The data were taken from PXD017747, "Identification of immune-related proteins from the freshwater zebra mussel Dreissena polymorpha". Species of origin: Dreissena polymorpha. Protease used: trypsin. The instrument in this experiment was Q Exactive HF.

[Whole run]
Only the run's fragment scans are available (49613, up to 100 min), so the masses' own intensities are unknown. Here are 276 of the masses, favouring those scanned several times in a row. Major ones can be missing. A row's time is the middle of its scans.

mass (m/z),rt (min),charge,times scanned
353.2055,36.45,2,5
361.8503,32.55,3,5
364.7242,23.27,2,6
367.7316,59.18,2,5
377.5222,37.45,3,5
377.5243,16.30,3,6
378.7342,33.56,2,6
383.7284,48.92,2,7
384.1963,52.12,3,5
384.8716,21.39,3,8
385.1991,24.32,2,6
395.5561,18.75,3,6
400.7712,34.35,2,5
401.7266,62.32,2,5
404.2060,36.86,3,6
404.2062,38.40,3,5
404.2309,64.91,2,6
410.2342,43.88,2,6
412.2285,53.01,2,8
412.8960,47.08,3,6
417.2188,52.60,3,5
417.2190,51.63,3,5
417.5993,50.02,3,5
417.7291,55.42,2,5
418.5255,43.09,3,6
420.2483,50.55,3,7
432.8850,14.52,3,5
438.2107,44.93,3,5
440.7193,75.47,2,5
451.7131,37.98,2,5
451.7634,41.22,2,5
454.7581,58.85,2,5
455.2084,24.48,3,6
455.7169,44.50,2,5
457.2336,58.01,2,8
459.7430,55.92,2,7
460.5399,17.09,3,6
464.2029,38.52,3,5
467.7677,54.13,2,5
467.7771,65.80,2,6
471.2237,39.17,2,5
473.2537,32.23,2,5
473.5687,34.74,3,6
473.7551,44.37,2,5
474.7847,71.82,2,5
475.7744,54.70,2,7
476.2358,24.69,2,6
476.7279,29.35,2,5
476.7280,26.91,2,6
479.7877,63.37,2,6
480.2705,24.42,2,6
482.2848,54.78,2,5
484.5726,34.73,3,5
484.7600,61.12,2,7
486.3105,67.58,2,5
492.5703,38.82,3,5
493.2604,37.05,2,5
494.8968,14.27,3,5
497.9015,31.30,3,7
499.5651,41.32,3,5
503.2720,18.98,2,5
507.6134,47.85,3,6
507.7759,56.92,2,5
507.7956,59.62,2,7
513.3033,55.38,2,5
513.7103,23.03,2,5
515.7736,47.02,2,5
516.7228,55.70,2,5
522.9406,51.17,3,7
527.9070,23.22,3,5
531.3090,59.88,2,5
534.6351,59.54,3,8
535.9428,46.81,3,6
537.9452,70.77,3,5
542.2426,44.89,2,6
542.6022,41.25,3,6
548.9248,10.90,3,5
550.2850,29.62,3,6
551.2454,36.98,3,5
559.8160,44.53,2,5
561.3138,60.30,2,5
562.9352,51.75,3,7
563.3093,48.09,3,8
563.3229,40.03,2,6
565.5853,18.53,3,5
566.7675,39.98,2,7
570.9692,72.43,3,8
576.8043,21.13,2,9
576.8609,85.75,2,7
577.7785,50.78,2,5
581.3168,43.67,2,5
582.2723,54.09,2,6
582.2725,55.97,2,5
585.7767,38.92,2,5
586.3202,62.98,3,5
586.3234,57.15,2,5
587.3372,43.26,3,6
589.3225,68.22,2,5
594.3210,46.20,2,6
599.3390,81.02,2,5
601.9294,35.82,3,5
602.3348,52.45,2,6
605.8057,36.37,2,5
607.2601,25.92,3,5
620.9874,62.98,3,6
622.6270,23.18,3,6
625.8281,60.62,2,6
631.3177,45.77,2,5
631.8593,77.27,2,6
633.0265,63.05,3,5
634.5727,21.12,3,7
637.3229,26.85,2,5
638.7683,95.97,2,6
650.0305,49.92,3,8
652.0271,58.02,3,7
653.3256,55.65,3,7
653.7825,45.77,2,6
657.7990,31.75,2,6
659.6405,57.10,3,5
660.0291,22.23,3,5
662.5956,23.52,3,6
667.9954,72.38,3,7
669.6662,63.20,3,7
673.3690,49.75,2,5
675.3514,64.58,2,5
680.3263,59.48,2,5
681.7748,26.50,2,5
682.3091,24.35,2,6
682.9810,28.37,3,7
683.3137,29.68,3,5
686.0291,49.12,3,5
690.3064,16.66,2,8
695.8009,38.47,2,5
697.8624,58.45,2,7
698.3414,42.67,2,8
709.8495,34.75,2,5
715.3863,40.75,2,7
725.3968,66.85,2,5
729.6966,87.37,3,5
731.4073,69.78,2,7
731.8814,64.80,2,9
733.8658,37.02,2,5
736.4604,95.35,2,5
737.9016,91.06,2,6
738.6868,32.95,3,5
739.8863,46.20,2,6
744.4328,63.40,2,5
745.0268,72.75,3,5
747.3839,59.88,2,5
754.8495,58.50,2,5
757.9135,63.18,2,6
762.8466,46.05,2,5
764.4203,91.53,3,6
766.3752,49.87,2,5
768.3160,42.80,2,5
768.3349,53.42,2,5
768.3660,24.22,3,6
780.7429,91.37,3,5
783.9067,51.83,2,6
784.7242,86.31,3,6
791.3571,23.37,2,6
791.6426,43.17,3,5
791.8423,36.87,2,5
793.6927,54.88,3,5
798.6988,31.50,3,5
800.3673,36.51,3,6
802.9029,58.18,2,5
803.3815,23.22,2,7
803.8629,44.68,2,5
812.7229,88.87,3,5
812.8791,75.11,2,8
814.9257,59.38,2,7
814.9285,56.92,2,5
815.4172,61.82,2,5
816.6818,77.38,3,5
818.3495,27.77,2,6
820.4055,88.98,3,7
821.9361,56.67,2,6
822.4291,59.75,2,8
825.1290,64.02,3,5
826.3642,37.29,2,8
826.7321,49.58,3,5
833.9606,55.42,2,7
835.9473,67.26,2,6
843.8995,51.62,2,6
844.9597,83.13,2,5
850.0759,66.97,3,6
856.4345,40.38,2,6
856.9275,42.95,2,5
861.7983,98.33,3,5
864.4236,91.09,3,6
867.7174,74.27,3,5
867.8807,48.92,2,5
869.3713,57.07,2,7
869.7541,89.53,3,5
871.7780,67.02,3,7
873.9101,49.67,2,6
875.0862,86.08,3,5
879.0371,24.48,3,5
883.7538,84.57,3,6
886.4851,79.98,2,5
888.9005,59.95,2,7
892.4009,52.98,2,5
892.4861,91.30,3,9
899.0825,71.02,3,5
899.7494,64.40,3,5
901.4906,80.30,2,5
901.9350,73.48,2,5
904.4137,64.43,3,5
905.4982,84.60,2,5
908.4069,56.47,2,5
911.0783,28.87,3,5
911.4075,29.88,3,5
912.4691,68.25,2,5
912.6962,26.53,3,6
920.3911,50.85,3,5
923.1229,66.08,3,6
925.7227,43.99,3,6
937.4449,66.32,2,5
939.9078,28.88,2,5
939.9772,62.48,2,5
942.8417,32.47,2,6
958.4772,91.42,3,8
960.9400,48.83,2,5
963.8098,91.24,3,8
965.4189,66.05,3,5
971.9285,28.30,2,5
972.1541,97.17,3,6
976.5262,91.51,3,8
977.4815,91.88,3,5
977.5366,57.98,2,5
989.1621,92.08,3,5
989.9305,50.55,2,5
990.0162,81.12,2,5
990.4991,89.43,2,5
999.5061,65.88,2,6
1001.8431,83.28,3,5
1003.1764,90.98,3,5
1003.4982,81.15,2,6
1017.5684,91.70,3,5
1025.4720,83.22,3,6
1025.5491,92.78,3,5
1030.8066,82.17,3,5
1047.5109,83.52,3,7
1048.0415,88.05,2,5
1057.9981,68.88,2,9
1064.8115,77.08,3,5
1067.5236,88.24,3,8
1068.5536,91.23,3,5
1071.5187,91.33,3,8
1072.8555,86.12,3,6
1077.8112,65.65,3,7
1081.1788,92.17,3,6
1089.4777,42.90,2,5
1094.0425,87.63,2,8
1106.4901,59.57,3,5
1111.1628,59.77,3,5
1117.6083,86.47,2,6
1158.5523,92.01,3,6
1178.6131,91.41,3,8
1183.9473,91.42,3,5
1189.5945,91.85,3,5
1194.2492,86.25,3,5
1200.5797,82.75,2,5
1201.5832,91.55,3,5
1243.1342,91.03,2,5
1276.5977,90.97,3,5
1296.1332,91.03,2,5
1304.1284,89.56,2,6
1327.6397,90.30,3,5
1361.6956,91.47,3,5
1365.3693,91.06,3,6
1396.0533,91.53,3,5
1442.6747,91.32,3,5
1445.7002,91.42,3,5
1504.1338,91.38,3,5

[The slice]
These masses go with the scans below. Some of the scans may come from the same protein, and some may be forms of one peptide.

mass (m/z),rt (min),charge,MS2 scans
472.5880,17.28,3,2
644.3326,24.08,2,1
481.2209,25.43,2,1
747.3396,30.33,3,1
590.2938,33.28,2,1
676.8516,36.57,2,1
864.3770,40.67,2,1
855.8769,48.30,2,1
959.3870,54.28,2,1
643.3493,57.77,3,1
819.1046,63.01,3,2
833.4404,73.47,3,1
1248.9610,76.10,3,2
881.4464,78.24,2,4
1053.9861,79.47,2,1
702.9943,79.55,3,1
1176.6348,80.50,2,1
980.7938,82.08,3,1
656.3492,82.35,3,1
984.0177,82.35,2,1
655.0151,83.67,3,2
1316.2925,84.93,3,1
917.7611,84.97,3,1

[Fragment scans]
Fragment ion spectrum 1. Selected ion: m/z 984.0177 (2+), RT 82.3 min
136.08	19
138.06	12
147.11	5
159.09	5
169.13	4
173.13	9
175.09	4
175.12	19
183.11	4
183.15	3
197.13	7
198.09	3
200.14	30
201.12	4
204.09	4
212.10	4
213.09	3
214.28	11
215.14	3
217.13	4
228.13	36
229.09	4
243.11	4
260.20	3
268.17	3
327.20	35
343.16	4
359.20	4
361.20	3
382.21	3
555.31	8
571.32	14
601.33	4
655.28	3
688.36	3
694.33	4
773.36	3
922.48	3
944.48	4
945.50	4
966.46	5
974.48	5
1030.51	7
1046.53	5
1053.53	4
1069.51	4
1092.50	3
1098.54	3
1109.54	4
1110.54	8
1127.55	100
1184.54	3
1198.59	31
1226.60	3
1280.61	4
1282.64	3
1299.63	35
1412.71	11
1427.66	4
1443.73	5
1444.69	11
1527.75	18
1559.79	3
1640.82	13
Best match: NIVLDLTAPSGITW[+3.9949]GSYR [85%]
What each peak is: 136.08: Imm-Y | 159.09: Imm-W | 175.12: y1 | 197.13: internal-LT-H2O | 200.14: a2 | 215.14: internal-LT | 228.13: b2 | 327.20: b3 | 555.31: b5 | 655.28: y5-NH3 | 773.36: y6 | 1030.51: y9 | 1109.54: y10-H2O | 1127.55: y10 | 1198.59: y11 | 1299.63: y12 | 1412.71: y13 | 1527.75: y14 | 1640.82: y15

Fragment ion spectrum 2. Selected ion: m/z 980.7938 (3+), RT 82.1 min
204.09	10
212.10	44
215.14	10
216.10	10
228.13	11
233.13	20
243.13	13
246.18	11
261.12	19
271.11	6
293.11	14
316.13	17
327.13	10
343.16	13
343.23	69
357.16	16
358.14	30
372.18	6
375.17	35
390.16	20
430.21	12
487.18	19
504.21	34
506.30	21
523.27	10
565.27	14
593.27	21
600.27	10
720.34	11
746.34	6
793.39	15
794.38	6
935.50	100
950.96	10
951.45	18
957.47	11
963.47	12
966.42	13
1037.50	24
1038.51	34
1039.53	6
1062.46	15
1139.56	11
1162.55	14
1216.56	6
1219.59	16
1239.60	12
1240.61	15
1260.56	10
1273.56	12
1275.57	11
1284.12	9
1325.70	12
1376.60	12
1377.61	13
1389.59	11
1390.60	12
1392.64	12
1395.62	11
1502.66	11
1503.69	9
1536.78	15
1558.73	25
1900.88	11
Best match: none found

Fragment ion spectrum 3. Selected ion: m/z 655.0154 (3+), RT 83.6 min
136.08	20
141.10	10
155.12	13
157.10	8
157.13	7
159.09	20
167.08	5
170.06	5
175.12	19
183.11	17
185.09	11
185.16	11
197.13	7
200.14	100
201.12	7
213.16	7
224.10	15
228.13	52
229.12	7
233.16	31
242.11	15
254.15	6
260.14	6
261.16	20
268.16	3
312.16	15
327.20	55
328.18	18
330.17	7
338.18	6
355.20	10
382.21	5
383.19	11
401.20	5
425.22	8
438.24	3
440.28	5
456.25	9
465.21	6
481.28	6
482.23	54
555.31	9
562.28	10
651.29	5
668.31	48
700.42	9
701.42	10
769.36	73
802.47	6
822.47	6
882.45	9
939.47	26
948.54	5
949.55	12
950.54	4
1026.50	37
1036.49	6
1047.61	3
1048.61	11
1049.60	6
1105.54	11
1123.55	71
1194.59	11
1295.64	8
Compared with scan 1, the neutral mass is about 4.00 Da lighter. Recurring here: scan 1's b2, b3, b5 and y1. Moved by the same mass: that scan's y6 to 769.36, y9 to 1026.50, y10 to 1123.55, y11 to 1194.59, y12 to 1295.64.
Best match: NIVLDLTAPSGITWGSYR [99%]
What each peak is: 136.08: Imm-Y | 157.10: internal-PS-CO | 159.09: Imm-W | 167.08: internal-PS-H2O | 175.12: y1 | 185.09: internal-PS | 185.16: internal-IV-CO | 200.14: a2 | 201.12: internal-LD-CO | 213.16: internal-IV | 224.10: internal-PSG-H2O | 228.13: b2 | 229.12: internal-LD | 242.11: internal-PSG | 312.16: internal-DLT-H2O | 327.20: b3 | 330.17: internal-DLT | 338.18: y2 | 355.20: internal-PSGI | 401.20: internal-DLTA | 440.28: b4 | 456.25: internal-PSGIT | 465.21: y4-NH3 | 482.23: y4 | 555.31: b5 | 562.28: y10++ | 651.29: y5-NH3 | 668.31: y5 | 769.36: y6 | 822.47: b8-H2O | 882.45: y7 | 939.47: y8 | 1026.50: y9 | 1105.54: y10-H2O | 1123.55: y10 | 1194.59: y11 | 1295.64: y12

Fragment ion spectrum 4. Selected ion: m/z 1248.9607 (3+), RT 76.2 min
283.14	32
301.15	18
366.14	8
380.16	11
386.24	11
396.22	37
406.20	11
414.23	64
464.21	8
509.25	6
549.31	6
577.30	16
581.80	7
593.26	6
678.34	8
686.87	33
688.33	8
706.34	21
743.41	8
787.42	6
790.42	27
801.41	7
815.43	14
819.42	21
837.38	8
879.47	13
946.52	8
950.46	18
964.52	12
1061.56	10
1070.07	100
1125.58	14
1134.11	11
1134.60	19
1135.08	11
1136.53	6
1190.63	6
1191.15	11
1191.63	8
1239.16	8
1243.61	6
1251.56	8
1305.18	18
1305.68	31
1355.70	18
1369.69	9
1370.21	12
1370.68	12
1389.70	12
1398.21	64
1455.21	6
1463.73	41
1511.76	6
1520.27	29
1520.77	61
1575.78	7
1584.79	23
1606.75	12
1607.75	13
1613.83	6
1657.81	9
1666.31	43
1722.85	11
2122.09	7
Best match: GDKIYELMGEDNLQPNGIQGSLPLSERPALGNYR [99%]
What each peak is: 283.14: b3-H2O | 301.15: b3 | 386.24: a4 | 396.22: b4-H2O | 406.20: internal-IYE | 414.23: b4 | 509.25: y4 | 549.31: a5 | 577.30: b5 | 581.80: y10++ | 678.34: a6 | 686.87: y12++ | 688.33: b6-H2O | 706.34: b6 | 743.41: y13++ | 790.42: y7 | 801.41: b7-H2O | 815.43: y15++ | 819.42: b7 | 879.47: y16++ | 946.52: y8 | 950.46: b8 | 964.52: y18++ | 1061.56: y20-NH3++ | 1070.07: y20++ | 1125.58: y21-NH3++ | 1134.11: y21++ | 1136.53: b10 | 1190.63: y22++ | 1239.16: y23-NH3++ | 1251.56: b11 | 1305.18: y24++ | 1305.68: y24++ isotope | 1355.70: y12-NH3 | 1369.69: y25++ | 1389.70: y26-NH3++ | 1398.21: y26++ | 1455.21: y27-NH3++ | 1463.73: y27++ | 1511.76: y28-NH3++ | 1520.27: y28++ | 1520.77: y28++ isotope | 1575.78: y29-H2O++ | 1584.79: y29++ | 1606.75: b14 | 1607.75: b14 isotope | 1657.81: y30-NH3++ | 1666.31: y30++ | 1722.85: y31++ | 2122.09: y20-NH3

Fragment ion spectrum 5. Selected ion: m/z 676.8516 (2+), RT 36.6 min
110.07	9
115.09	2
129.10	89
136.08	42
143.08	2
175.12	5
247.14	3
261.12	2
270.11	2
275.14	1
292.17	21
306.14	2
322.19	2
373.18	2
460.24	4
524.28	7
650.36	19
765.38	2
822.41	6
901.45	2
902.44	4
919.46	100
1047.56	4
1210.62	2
Best match: AAYKPGDTVQFR [99%]
What each peak is: 115.09: a2 | 136.08: Imm-Y | 143.08: b2 | 175.12: y1 | 270.11: internal-PGD | 292.17: internal-YK | 306.14: b3 | 322.19: y2 | 460.24: y8++ | 524.28: y9++ | 650.36: y5 | 765.38: y6 | 822.41: y7 | 901.45: y8-H2O | 902.44: y8-NH3 | 919.46: y8 | 1047.56: y9 | 1210.62: y10

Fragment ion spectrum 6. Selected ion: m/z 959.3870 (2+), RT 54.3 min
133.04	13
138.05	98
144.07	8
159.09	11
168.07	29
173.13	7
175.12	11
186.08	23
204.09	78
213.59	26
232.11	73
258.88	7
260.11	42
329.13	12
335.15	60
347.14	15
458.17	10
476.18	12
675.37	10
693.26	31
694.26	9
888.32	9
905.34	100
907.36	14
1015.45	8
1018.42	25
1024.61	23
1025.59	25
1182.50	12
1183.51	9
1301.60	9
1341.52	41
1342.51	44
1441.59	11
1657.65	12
Best match: C[+57.0215]VSEVC[+57.0215]YLPDENDC[+57.0215]R selected as M+2 [99%]
What each peak is: 133.04: a1 | 175.12: y1 | 232.11: a2 | 260.11: b2 | 329.13: b3-H2O | 335.15: y2 | 347.14: b3 | 458.17: b4-H2O | 476.18: b4 | 693.26: y5 | 905.34: y7 | 1018.42: y8 | 1341.52: y10

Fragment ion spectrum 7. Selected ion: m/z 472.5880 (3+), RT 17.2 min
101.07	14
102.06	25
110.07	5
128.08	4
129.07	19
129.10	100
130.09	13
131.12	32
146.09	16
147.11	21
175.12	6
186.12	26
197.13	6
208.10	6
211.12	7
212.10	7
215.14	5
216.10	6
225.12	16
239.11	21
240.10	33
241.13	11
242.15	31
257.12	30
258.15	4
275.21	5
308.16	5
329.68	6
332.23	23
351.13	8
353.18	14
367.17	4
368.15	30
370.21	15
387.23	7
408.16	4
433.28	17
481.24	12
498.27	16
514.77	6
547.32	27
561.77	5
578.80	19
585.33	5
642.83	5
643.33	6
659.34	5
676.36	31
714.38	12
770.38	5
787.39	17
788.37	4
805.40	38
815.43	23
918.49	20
Best match: IQQQLEENTGKK [99%]
What each peak is: 101.07: Imm-Q | 102.06: Imm-E | 129.10: y1-H2O | 130.09: y1-NH3 | 147.11: y1 | 186.12: internal-GK | 216.10: internal-NT | 225.12: b2-NH3 | 242.15: b2 | 257.12: internal-QQ | 275.21: y2 | 329.68: y6-H2O++ | 332.23: y3 | 353.18: b3-NH3 | 370.21: b3 | 433.28: y4 | 481.24: b4-NH3 | 498.27: b4 | 514.77: y9-H2O++ | 547.32: y5 | 578.80: y10-H2O++ | 642.83: y11-H2O++ | 643.33: y11-NH3++ | 659.34: y6-NH3 | 676.36: y6 | 787.39: y7-H2O | 788.37: y7-NH3 | 805.40: y7 | 918.49: y8

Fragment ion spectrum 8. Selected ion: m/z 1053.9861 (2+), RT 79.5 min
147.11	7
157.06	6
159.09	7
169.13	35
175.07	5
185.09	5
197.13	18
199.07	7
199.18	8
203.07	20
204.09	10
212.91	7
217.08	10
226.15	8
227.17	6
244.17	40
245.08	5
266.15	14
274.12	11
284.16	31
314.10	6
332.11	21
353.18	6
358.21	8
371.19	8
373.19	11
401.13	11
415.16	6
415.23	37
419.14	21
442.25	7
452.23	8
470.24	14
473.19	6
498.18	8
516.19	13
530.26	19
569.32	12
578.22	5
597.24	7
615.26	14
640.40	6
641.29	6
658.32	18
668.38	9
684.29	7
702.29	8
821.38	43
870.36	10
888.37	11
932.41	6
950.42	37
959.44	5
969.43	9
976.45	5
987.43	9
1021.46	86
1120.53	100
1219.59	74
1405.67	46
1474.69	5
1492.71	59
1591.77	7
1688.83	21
Best match: SDESPVSWVVAEYQDGNPK [99%]
What each peak is: 147.11: y1 | 159.09: Imm-W | 169.13: internal-PV-CO | 175.07: a2 | 185.09: internal-SP | 197.13: internal-PV | 199.07: internal-ES-H2O | 203.07: b2 | 217.08: internal-ES | 226.15: y2-H2O | 244.17: y2 | 245.08: internal-DE | 266.15: internal-SPV-H2O | 274.12: internal-SW | 284.16: internal-SPV | 314.10: b3-H2O | 332.11: b3 | 358.21: y3 | 371.19: internal-SPVS | 373.19: internal-VSW | 401.13: b4-H2O | 415.16: internal-QDGN | 415.23: y4 | 419.14: b4 | 470.24: internal-PVSW | 498.18: b5-H2O | 516.19: b5 | 530.26: y5 | 597.24: b6-H2O | 615.26: b6 | 641.29: y6-NH3 | 658.32: y6 | 684.29: b7-H2O | 702.29: b7 | 821.38: y7 | 870.36: b8-H2O | 888.37: b8 | 932.41: y8-H2O | 950.42: y8 | 959.44: a9 | 969.43: b9-H2O | 987.43: b9 | 1021.46: y9 | 1120.53: y10 | 1219.59: y11 | 1405.67: y12 | 1474.69: y13-H2O | 1492.71: y13 | 1591.77: y14 | 1688.83: y15

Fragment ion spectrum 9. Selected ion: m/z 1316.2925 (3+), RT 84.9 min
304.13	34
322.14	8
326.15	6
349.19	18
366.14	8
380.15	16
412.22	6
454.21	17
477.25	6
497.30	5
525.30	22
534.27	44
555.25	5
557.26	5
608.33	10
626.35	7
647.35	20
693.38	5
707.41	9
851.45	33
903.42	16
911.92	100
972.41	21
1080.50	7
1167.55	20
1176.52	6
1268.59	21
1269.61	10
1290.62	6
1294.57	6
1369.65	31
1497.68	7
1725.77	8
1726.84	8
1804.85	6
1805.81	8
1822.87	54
Best match: YASVPVTGGITVAAEGLDFGGC[+57.0215]PPMQTTSNDGFIGQMAK selected as M+2 [90%]
What each peak is: 304.13: b3-H2O | 322.14: b3 | 349.19: y3 | 412.22: internal-PVTGG | 454.21: internal-PPMQ | 477.25: y4 | 525.30: internal-PVTGGI | 534.27: y5 | 647.35: y6 | 851.45: y8 | 903.42: y17-NH3++ | 911.92: y17++ | 1080.50: y10 | 1167.55: y11 | 1268.59: y12 | 1369.65: y13 | 1497.68: y14 | 1725.77: y16 | 1804.85: y17-H2O | 1805.81: y17-NH3 | 1822.87: y17

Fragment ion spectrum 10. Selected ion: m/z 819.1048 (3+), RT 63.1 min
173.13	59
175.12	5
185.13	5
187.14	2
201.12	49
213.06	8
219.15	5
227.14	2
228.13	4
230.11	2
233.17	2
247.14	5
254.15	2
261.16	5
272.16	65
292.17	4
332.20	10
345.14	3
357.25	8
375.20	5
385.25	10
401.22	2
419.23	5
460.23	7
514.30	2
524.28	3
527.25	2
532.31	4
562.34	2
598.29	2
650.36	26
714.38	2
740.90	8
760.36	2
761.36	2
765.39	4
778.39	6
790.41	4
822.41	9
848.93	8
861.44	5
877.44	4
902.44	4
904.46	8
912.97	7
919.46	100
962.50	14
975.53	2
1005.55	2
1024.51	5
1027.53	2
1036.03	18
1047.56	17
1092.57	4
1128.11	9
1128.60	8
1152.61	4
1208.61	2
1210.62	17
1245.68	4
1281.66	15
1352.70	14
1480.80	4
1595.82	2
Compared with scan 5, the neutral mass is about 1102.60 Da heavier. The peaks in common include scan 5's y5, y6, y7, y8, y8++, y9, y9++ and y10. Shifted by that mass: scan 5's b2 to 1245.68 (b12 here).
Best match: SIAIFVQTDKAAYKPGDTVQFR [99%]
What each peak is: 173.13: a2 | 175.12: y1 | 185.13: internal-IA | 201.12: b2 | 219.15: internal-FV-CO | 228.13: internal-VQ | 230.11: internal-QT | 233.17: internal-IF-CO | 247.14: internal-FV | 254.15: b3-H2O | 261.16: internal-IF | 272.16: b3 | 292.17: internal-YK | 332.20: internal-AIF | 345.14: internal-QTD | 357.25: a4 | 375.20: internal-FVQ | 385.25: b4 | 460.23: y8++ | 514.30: b5-H2O | 524.28: y9++ | 532.31: b5 | 598.29: internal-PGDTVQ | 650.36: y5 | 740.90: y13++ | 765.39: y6 | 822.41: y7 | 848.93: y15++ | 902.44: y8-NH3 | 904.46: y16-NH3++ | 912.97: y16++ | 919.46: y8 | 962.50: y17++ | 1027.53: y18-NH3++ | 1036.03: y18++ | 1047.56: y9 | 1092.57: y19++ | 1210.62: y10 | 1245.68: b12 | 1281.66: y11 | 1352.70: y12 | 1480.80: y13 | 1595.82: y14

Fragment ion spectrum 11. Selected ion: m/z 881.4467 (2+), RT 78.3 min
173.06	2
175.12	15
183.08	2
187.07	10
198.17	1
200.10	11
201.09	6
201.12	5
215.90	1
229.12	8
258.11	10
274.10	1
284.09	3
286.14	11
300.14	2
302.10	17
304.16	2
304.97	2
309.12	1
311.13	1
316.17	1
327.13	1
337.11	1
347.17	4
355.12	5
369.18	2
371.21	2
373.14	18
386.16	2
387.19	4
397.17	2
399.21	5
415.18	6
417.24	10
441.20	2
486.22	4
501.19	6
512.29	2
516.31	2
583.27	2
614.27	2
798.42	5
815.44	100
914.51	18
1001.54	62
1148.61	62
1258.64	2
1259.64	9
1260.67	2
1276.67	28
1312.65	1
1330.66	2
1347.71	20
Best match: IDGEAQFSVPMAVIER [99%]
What each peak is: 173.06: internal-DG | 175.12: y1 | 183.08: internal-EA-H2O | 187.07: internal-GE | 200.10: internal-AQ | 201.09: internal-EA | 201.12: a2 | 229.12: b2 | 258.11: internal-GEA | 284.09: internal-DGE-H2O | 286.14: b3 | 300.14: internal-PMA | 302.10: internal-DGE | 304.16: y2 | 347.17: internal-AQF | 373.14: internal-DGEA | 386.16: internal-GEAQ | 387.19: a4 | 397.17: b4-H2O | 399.21: internal-VPMA | 415.18: b4 | 417.24: y3 | 486.22: b5 | 512.29: internal-PMAVI | 516.31: y4 | 614.27: b6 | 798.42: y7-NH3 | 815.44: y7 | 914.51: y8 | 1001.54: y9 | 1148.61: y10 | 1259.64: y11-NH3 | 1276.67: y11 | 1347.71: y12

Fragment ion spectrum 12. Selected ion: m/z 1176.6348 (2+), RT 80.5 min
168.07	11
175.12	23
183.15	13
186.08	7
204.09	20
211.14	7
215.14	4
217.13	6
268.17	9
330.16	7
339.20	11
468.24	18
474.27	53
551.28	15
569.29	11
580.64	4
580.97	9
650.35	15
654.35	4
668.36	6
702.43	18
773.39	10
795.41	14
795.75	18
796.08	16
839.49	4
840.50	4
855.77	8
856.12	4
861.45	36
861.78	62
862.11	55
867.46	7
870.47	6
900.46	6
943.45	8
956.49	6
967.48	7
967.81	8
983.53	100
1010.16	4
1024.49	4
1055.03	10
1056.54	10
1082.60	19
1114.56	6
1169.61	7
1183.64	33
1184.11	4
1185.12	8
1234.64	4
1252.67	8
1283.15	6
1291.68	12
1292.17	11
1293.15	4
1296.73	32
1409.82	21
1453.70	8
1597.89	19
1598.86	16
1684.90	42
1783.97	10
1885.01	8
Best match: PLGAETVSGMILTVPGANAVPTTR [99%]
What each peak is: 175.12: y1 | 183.15: a2 | 211.14: b2 | 215.14: internal-LT | 268.17: b3 | 330.16: internal-ETV | 339.20: b4 | 468.24: b5 | 474.27: y4 | 551.28: b6-H2O | 569.29: b6 | 650.35: b7-H2O | 668.36: b7 | 943.45: b10 | 983.53: y10 | 1056.54: b11 | 1082.60: y11 | 1169.61: b12 | 1183.64: y12 | 1252.67: b13-H2O | 1296.73: y13 | 1409.82: y14 | 1597.89: y16 | 1684.90: y17 | 1783.97: y18 | 1885.01: y19

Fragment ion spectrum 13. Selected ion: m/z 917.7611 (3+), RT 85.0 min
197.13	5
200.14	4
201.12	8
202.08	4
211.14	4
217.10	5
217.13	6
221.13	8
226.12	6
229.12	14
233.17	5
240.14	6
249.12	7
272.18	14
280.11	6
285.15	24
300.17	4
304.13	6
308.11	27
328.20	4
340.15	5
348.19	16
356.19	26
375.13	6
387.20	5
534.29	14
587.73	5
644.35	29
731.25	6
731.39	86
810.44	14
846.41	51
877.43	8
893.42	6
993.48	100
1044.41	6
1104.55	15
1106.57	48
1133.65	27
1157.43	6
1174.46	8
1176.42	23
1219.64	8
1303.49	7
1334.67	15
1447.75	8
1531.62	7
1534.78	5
Best match: VANAPDNSC[+57.0215]NMEIDILFDSPQMIR selected as M+1 [90%]
What each peak is: 201.12: internal-ID-CO | 202.08: internal-NS | 226.12: internal-PQ | 229.12: internal-ID | 285.15: b3 | 328.20: a4 | 356.19: b4 | 644.35: y5 | 731.39: y6 | 846.41: y7 | 993.48: y8 | 1106.57: y9 | 1157.43: b11-NH3 | 1174.46: b11 | 1219.64: y10 | 1303.49: b12 | 1334.67: y11 | 1447.75: y12 | 1531.62: b14

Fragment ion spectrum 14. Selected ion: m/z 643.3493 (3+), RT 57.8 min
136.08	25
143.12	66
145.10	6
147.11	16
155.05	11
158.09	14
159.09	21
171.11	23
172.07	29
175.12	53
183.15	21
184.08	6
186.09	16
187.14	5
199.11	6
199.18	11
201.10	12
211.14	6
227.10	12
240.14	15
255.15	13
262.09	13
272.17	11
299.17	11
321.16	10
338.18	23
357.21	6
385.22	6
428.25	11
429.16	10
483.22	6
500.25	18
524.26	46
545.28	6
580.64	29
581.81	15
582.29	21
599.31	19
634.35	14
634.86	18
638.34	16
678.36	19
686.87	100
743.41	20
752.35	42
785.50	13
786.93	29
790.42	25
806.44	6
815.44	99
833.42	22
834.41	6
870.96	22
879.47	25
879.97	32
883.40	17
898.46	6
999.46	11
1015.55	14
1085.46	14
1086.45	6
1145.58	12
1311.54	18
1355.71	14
Relative to scan 4, the neutral mass is about 1816.83 Da lighter. Recurring here: scan 4's y7, y10++, y12++, y13++, y15++ and y16++.
Best match: GIQGSLPLSERPALGNYR [99%]
What each peak is: 136.08: Imm-Y | 143.12: a2 | 158.09: y1-NH3 | 171.11: b2 | 172.07: internal-GN | 175.12: y1 | 183.15: internal-LP-CO | 186.09: internal-QG | 211.14: internal-LP | 299.17: b3 | 321.16: y2-NH3 | 338.18: y2 | 581.81: y10++ | 638.34: y11++ | 678.36: y12-NH3++ | 686.87: y12++ | 743.41: y13++ | 786.93: y14++ | 790.42: y7 | 806.44: y15-H2O++ | 815.44: y15++ | 870.96: y16-NH3++ | 879.47: y16++ | 879.97: y16++ isotope | 1355.71: y12-NH3

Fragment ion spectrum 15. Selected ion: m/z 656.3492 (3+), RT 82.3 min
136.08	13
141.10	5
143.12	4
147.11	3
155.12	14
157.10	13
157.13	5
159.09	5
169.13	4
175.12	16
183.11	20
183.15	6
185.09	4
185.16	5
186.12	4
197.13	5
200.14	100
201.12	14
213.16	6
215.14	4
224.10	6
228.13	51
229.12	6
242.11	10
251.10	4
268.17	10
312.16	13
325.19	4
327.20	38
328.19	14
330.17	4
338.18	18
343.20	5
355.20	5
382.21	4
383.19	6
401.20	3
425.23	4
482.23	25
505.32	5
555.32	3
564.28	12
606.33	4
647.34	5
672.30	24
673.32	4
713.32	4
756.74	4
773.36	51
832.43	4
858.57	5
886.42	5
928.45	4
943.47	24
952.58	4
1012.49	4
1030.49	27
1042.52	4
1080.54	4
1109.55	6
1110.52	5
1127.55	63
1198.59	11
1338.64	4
The same neutral mass as scan 1, in a different charge state and at about the same time. Shared peaks include that scan's b2, b3, b5, y1, y6, y9, y10 and y11.
Best match: NIVLDLTAPSGITW[+3.9949]GSYR [90%]
What each peak is: 136.08: Imm-Y | 157.10: internal-PS-CO | 159.09: Imm-W | 175.12: y1 | 185.09: internal-PS | 185.16: internal-IV-CO | 197.13: internal-LT-H2O | 200.14: a2 | 201.12: internal-LD-CO | 213.16: internal-IV | 215.14: internal-LT | 224.10: internal-PSG-H2O | 228.13: b2 | 229.12: internal-LD | 242.11: internal-PSG | 251.10: internal-SY | 312.16: internal-DLT-H2O | 327.20: b3 | 328.19: internal-VLD | 330.17: internal-DLT | 338.18: y2 | 355.20: internal-PSGI | 401.20: internal-DLTA | 482.23: y4 | 555.32: b5 | 564.28: y10++ | 672.30: y5 | 773.36: y6 | 943.47: y8 | 1012.49: y9-H2O | 1030.49: y9 | 1109.55: y10-H2O | 1110.52: y10-NH3 | 1127.55: y10 | 1198.59: y11

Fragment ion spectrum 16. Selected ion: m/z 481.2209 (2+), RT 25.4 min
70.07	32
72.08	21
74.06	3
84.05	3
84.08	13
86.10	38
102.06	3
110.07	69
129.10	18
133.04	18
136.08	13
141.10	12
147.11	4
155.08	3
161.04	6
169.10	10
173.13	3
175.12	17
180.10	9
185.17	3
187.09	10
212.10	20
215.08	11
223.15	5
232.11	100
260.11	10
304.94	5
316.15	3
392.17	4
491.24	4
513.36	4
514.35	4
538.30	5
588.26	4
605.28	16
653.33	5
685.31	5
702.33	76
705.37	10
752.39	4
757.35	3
Best match: C[+57.0215]VPNVGC[+57.0215]R [99%]
What each peak is: 70.07: Imm-P | 72.08: Imm-V | 133.04: a1 | 175.12: y1 | 212.10: internal-PN | 232.11: a2 | 260.11: b2 | 392.17: y3 | 491.24: y4 | 588.26: y5-NH3 | 605.28: y5 | 685.31: y6-NH3 | 702.33: y6

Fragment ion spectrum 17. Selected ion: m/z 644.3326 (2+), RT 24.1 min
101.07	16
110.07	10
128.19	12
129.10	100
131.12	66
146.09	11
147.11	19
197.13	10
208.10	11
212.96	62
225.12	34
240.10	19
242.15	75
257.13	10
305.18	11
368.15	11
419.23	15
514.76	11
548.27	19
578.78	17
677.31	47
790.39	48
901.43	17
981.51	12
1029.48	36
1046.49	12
Compared with scan 7, this peptide measures about 128.09 Da lighter. Shared peaks include scan 7's b2 and y1. Moved by the same mass: that scan's y4 to 305.18 (y3 here), y5 to 419.23 (y4 here), y6 to 548.27 (y5 here), y7 to 677.31 (y6 here), y8 to 790.39 (y7 here).
Best match: IQQQLEENTGK [99%]
What each peak is: 101.07: Imm-Q | 129.10: y1-H2O | 147.11: y1 | 225.12: b2-NH3 | 242.15: b2 | 257.13: internal-QQ | 305.18: y3 | 419.23: y4 | 514.76: y9-H2O++ | 548.27: y5 | 578.78: y10-H2O++ | 677.31: y6 | 790.39: y7 | 901.43: y8-NH3 | 1029.48: y9-NH3

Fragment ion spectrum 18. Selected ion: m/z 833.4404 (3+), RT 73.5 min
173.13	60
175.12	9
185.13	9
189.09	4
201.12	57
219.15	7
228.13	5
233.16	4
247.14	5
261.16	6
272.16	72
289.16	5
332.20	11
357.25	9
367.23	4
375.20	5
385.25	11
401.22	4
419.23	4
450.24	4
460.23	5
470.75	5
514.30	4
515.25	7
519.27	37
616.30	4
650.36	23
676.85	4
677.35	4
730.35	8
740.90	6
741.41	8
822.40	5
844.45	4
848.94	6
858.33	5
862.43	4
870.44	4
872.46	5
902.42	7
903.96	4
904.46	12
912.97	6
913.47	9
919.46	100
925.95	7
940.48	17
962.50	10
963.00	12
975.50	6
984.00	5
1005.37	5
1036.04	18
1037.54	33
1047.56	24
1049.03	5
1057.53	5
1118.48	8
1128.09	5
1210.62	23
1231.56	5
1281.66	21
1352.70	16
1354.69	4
Best match: unknown

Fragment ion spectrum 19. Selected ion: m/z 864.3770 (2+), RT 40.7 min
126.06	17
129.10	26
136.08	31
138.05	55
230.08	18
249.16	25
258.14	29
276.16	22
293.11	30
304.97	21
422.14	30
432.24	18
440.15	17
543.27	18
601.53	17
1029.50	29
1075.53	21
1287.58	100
Best match: EYM[+15.9949]PDNC[+57.0215]LQQGVEK selected as M+1 [90%]
What each peak is: 129.10: y1-H2O | 136.08: Imm-Y | 230.08: internal-DN | 258.14: y2-H2O | 276.16: y2 | 293.11: b2 | 422.14: b3-H2O | 432.24: y4 | 440.15: b3 | 543.27: y5-NH3 | 1075.53: y9 | 1287.58: y11

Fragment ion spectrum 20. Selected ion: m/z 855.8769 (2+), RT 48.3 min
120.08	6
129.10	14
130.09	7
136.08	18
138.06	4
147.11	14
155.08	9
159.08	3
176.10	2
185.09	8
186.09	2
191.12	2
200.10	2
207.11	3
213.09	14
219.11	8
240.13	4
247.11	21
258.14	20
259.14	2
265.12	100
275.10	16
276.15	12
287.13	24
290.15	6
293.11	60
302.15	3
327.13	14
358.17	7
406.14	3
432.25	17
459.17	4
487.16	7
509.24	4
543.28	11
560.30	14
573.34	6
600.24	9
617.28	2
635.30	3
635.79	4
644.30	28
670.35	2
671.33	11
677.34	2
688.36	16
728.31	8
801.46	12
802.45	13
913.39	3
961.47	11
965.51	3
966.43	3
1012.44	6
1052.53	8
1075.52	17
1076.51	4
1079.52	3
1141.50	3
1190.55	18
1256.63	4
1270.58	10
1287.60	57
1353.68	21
Best match: EYMPDNC[+57.0215]LQQGVEK [99%]
What each peak is: 129.10: y1-H2O | 130.09: y1-NH3 | 136.08: Imm-Y | 147.11: y1 | 185.09: internal-PD-CO | 186.09: internal-QG | 213.09: internal-PD | 258.14: y2-H2O | 265.12: a2 | 275.10: b2-H2O | 276.15: y2 | 293.11: b2 | 327.13: internal-PDN | 406.14: b3-H2O | 432.25: y4 | 487.16: internal-PDNC[+57.0215] | 543.28: y5-NH3 | 560.30: y5 | 600.24: internal-PDNC[+57.0215]L | 635.30: y11-H2O++ | 635.79: y11-NH3++ | 644.30: y11++ | 670.35: y6-H2O | 671.33: y6-NH3 | 688.36: y6 | 728.31: internal-PDNC[+57.0215]LQ | 801.46: y7 | 961.47: y8 | 1075.52: y9 | 1190.55: y10 | 1270.58: y11-NH3 | 1287.60: y11

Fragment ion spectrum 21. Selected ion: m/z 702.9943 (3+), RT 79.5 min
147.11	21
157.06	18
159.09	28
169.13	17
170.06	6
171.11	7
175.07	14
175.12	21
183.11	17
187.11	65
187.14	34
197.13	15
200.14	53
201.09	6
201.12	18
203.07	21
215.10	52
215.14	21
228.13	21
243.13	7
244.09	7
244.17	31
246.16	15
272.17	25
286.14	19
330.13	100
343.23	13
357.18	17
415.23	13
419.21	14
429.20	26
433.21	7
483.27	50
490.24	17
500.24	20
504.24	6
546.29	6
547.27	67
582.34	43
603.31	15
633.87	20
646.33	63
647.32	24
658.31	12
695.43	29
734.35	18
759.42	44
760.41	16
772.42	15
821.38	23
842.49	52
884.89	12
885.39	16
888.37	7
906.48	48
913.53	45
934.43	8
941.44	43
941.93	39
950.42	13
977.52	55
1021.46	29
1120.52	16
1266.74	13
Same neutral mass as scan 8, in a different charge state and at about the same time. Shared peaks include that scan's y1, y2, y4, y6, y7, y8, y9 and y10.
Best match: SDESPVSWVVAEYQDGNPK [90%]
What each peak is: 147.11: y1 | 159.09: Imm-W | 175.07: a2 | 203.07: b2 | 244.17: y2 | 415.23: y4 | 658.31: y6 | 821.38: y7 | 888.37: b8 | 950.42: y8 | 1021.46: y9 | 1120.52: y10

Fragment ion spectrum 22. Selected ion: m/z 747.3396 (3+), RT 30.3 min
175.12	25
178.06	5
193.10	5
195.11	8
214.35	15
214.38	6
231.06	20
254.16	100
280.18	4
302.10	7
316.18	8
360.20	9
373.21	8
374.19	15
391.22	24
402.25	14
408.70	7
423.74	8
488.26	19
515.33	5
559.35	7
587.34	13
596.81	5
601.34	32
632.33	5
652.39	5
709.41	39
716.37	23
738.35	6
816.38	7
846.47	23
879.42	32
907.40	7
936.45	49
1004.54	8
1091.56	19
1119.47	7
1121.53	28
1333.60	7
Best match: RPHPVC[+57.0215]C[+57.0215]PDGQGYDIQANR [99%]
What each peak is: 175.12: y1 | 254.16: b2 | 360.20: y3 | 373.21: b3-H2O | 374.19: b6++ | 391.22: b3 | 488.26: y4 | 559.35: a5 | 587.34: b5 | 601.34: y5 | 716.37: y6 | 879.42: y7 | 907.40: b7 | 936.45: y8 | 1119.47: b9 | 1121.53: y10 | 1333.60: y12

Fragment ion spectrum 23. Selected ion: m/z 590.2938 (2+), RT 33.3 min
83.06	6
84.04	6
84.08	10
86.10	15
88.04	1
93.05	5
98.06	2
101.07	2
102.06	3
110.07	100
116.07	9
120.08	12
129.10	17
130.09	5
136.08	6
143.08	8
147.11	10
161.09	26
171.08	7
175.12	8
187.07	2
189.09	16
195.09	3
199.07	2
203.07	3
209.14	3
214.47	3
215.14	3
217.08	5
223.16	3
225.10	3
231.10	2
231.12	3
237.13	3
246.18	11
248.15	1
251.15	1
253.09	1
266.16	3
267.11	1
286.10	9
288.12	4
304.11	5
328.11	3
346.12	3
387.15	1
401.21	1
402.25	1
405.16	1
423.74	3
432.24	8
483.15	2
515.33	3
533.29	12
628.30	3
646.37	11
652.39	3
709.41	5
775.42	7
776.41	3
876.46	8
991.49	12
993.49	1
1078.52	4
Best match: TSDTELTGKVE [99%]
What each peak is: 84.04: Imm-E-H2O | 84.08: Imm-K-NH3 | 86.10: Imm-L/I | 88.04: Imm-D | 102.06: Imm-E | 161.09: a2 | 171.08: b2-H2O | 189.09: b2 | 286.10: b3-H2O | 304.11: b3 | 328.11: internal-DTE-H2O | 346.12: internal-DTE | 387.15: b4-H2O | 401.21: internal-ELTG | 405.16: b4 | 432.24: y4 | 533.29: y5 | 646.37: y6 | 775.42: y7 | 876.46: y8 | 991.49: y9 | 1078.52: y10

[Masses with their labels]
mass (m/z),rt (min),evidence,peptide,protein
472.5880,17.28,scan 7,IQQQLEENTGKK,Coactosin-like protein (A0A9D4J1C8)
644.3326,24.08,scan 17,IQQQLEENTGK,Coactosin-like protein (A0A9D4J1C8)
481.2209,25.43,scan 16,C[+57.0215]VPNVGC[+57.0215]R,Chitin-binding type-2 domain-containing protein (A0A9D4BL03)
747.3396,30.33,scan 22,RPHPVC[+57.0215]C[+57.0215]PDGQGYDIQANR,Chitin-binding type-2 domain-containing protein (A0A9D4BL03)
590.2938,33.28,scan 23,TSDTELTGKVE,a variant or close relative of Uncharacterized protein (A0A9D4K9F4)
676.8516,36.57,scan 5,AAYKPGDTVQFR,Uncharacterized protein (A0A9D4K9F4)
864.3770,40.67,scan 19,EYM[+15.9949]PDNC[+57.0215]LQQGVEK selected as M+1,Chitin-binding type-2 domain-containing protein (A0A9D4BL03)
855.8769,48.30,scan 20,EYMPDNC[+57.0215]LQQGVEK,Chitin-binding type-2 domain-containing protein (A0A9D4BL03)
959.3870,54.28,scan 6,C[+57.0215]VSEVC[+57.0215]YLPDENDC[+57.0215]R selected as M+2,Chitin-binding type-2 domain-containing protein (A0A9D4BL03)
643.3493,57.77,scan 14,GIQGSLPLSERPALGNYR,Uncharacterized protein (A0A9D4K9F4)
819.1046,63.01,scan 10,SIAIFVQTDKAAYKPGDTVQFR,Uncharacterized protein (A0A9D4K9F4)
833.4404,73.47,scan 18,unassigned,-
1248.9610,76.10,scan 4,GDKIYELMGEDNLQPNGIQGSLPLSERPALGNYR,Uncharacterized protein (A0A9D4K9F4)
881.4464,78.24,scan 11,IDGEAQFSVPMAVIER,Uncharacterized protein (A0A9D4K9F4)
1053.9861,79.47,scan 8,SDESPVSWVVAEYQDGNPK,Coactosin-like protein (A0A9D4J1C8)
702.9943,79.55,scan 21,SDESPVSWVVAEYQDGNPK,Coactosin-like protein (A0A9D4J1C8)
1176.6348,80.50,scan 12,PLGAETVSGMILTVPGANAVPTTR,Uncharacterized protein (A0A9D4K9F4)
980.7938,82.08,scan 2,unassigned,-
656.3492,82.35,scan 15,NIVLDLTAPSGITW[+3.9949]GSYR,Uncharacterized protein (A0A9D4K9F4)
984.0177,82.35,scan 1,NIVLDLTAPSGITW[+3.9949]GSYR,Uncharacterized protein (A0A9D4K9F4)
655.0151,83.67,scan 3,NIVLDLTAPSGITWGSYR,Uncharacterized protein (A0A9D4K9F4)
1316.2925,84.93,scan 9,YASVPVTGGITVAAEGLDFGGC[+57.0215]PPMQTTSNDGFIGQMAK selected as M+2,Chitin-binding type-2 domain-containing protein (A0A9D4BL03)
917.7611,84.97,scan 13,VANAPDNSC[+57.0215]NMEIDILFDSPQMIR selected as M+1,Chitin-binding type-2 domain-containing protein (A0A9D4BL03)

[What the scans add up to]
- Scans 1, 3, 4, 5, 10, 11, 12, 14, 15 and 23: 8 peptides of Uncharacterized protein (DPMN_108715, A0A9D4K9F4) or of its close relatives.
- Scans 6, 9, 13, 16, 19, 20 and 22: 6 peptides of Chitin-binding type-2 domain-containing protein (DPMN_086255, A0A9D4BL03). These scans cover residues 49-63, 202-228, 234-247, 350-373 and 514-552 of its 606 residues.
- Scans 7, 8, 17 and 21: 3 peptides of Coactosin-like protein (DPMN_149713, A0A9D4J1C8). These scans cover residues 131-142 and 197-215 of its 323 residues.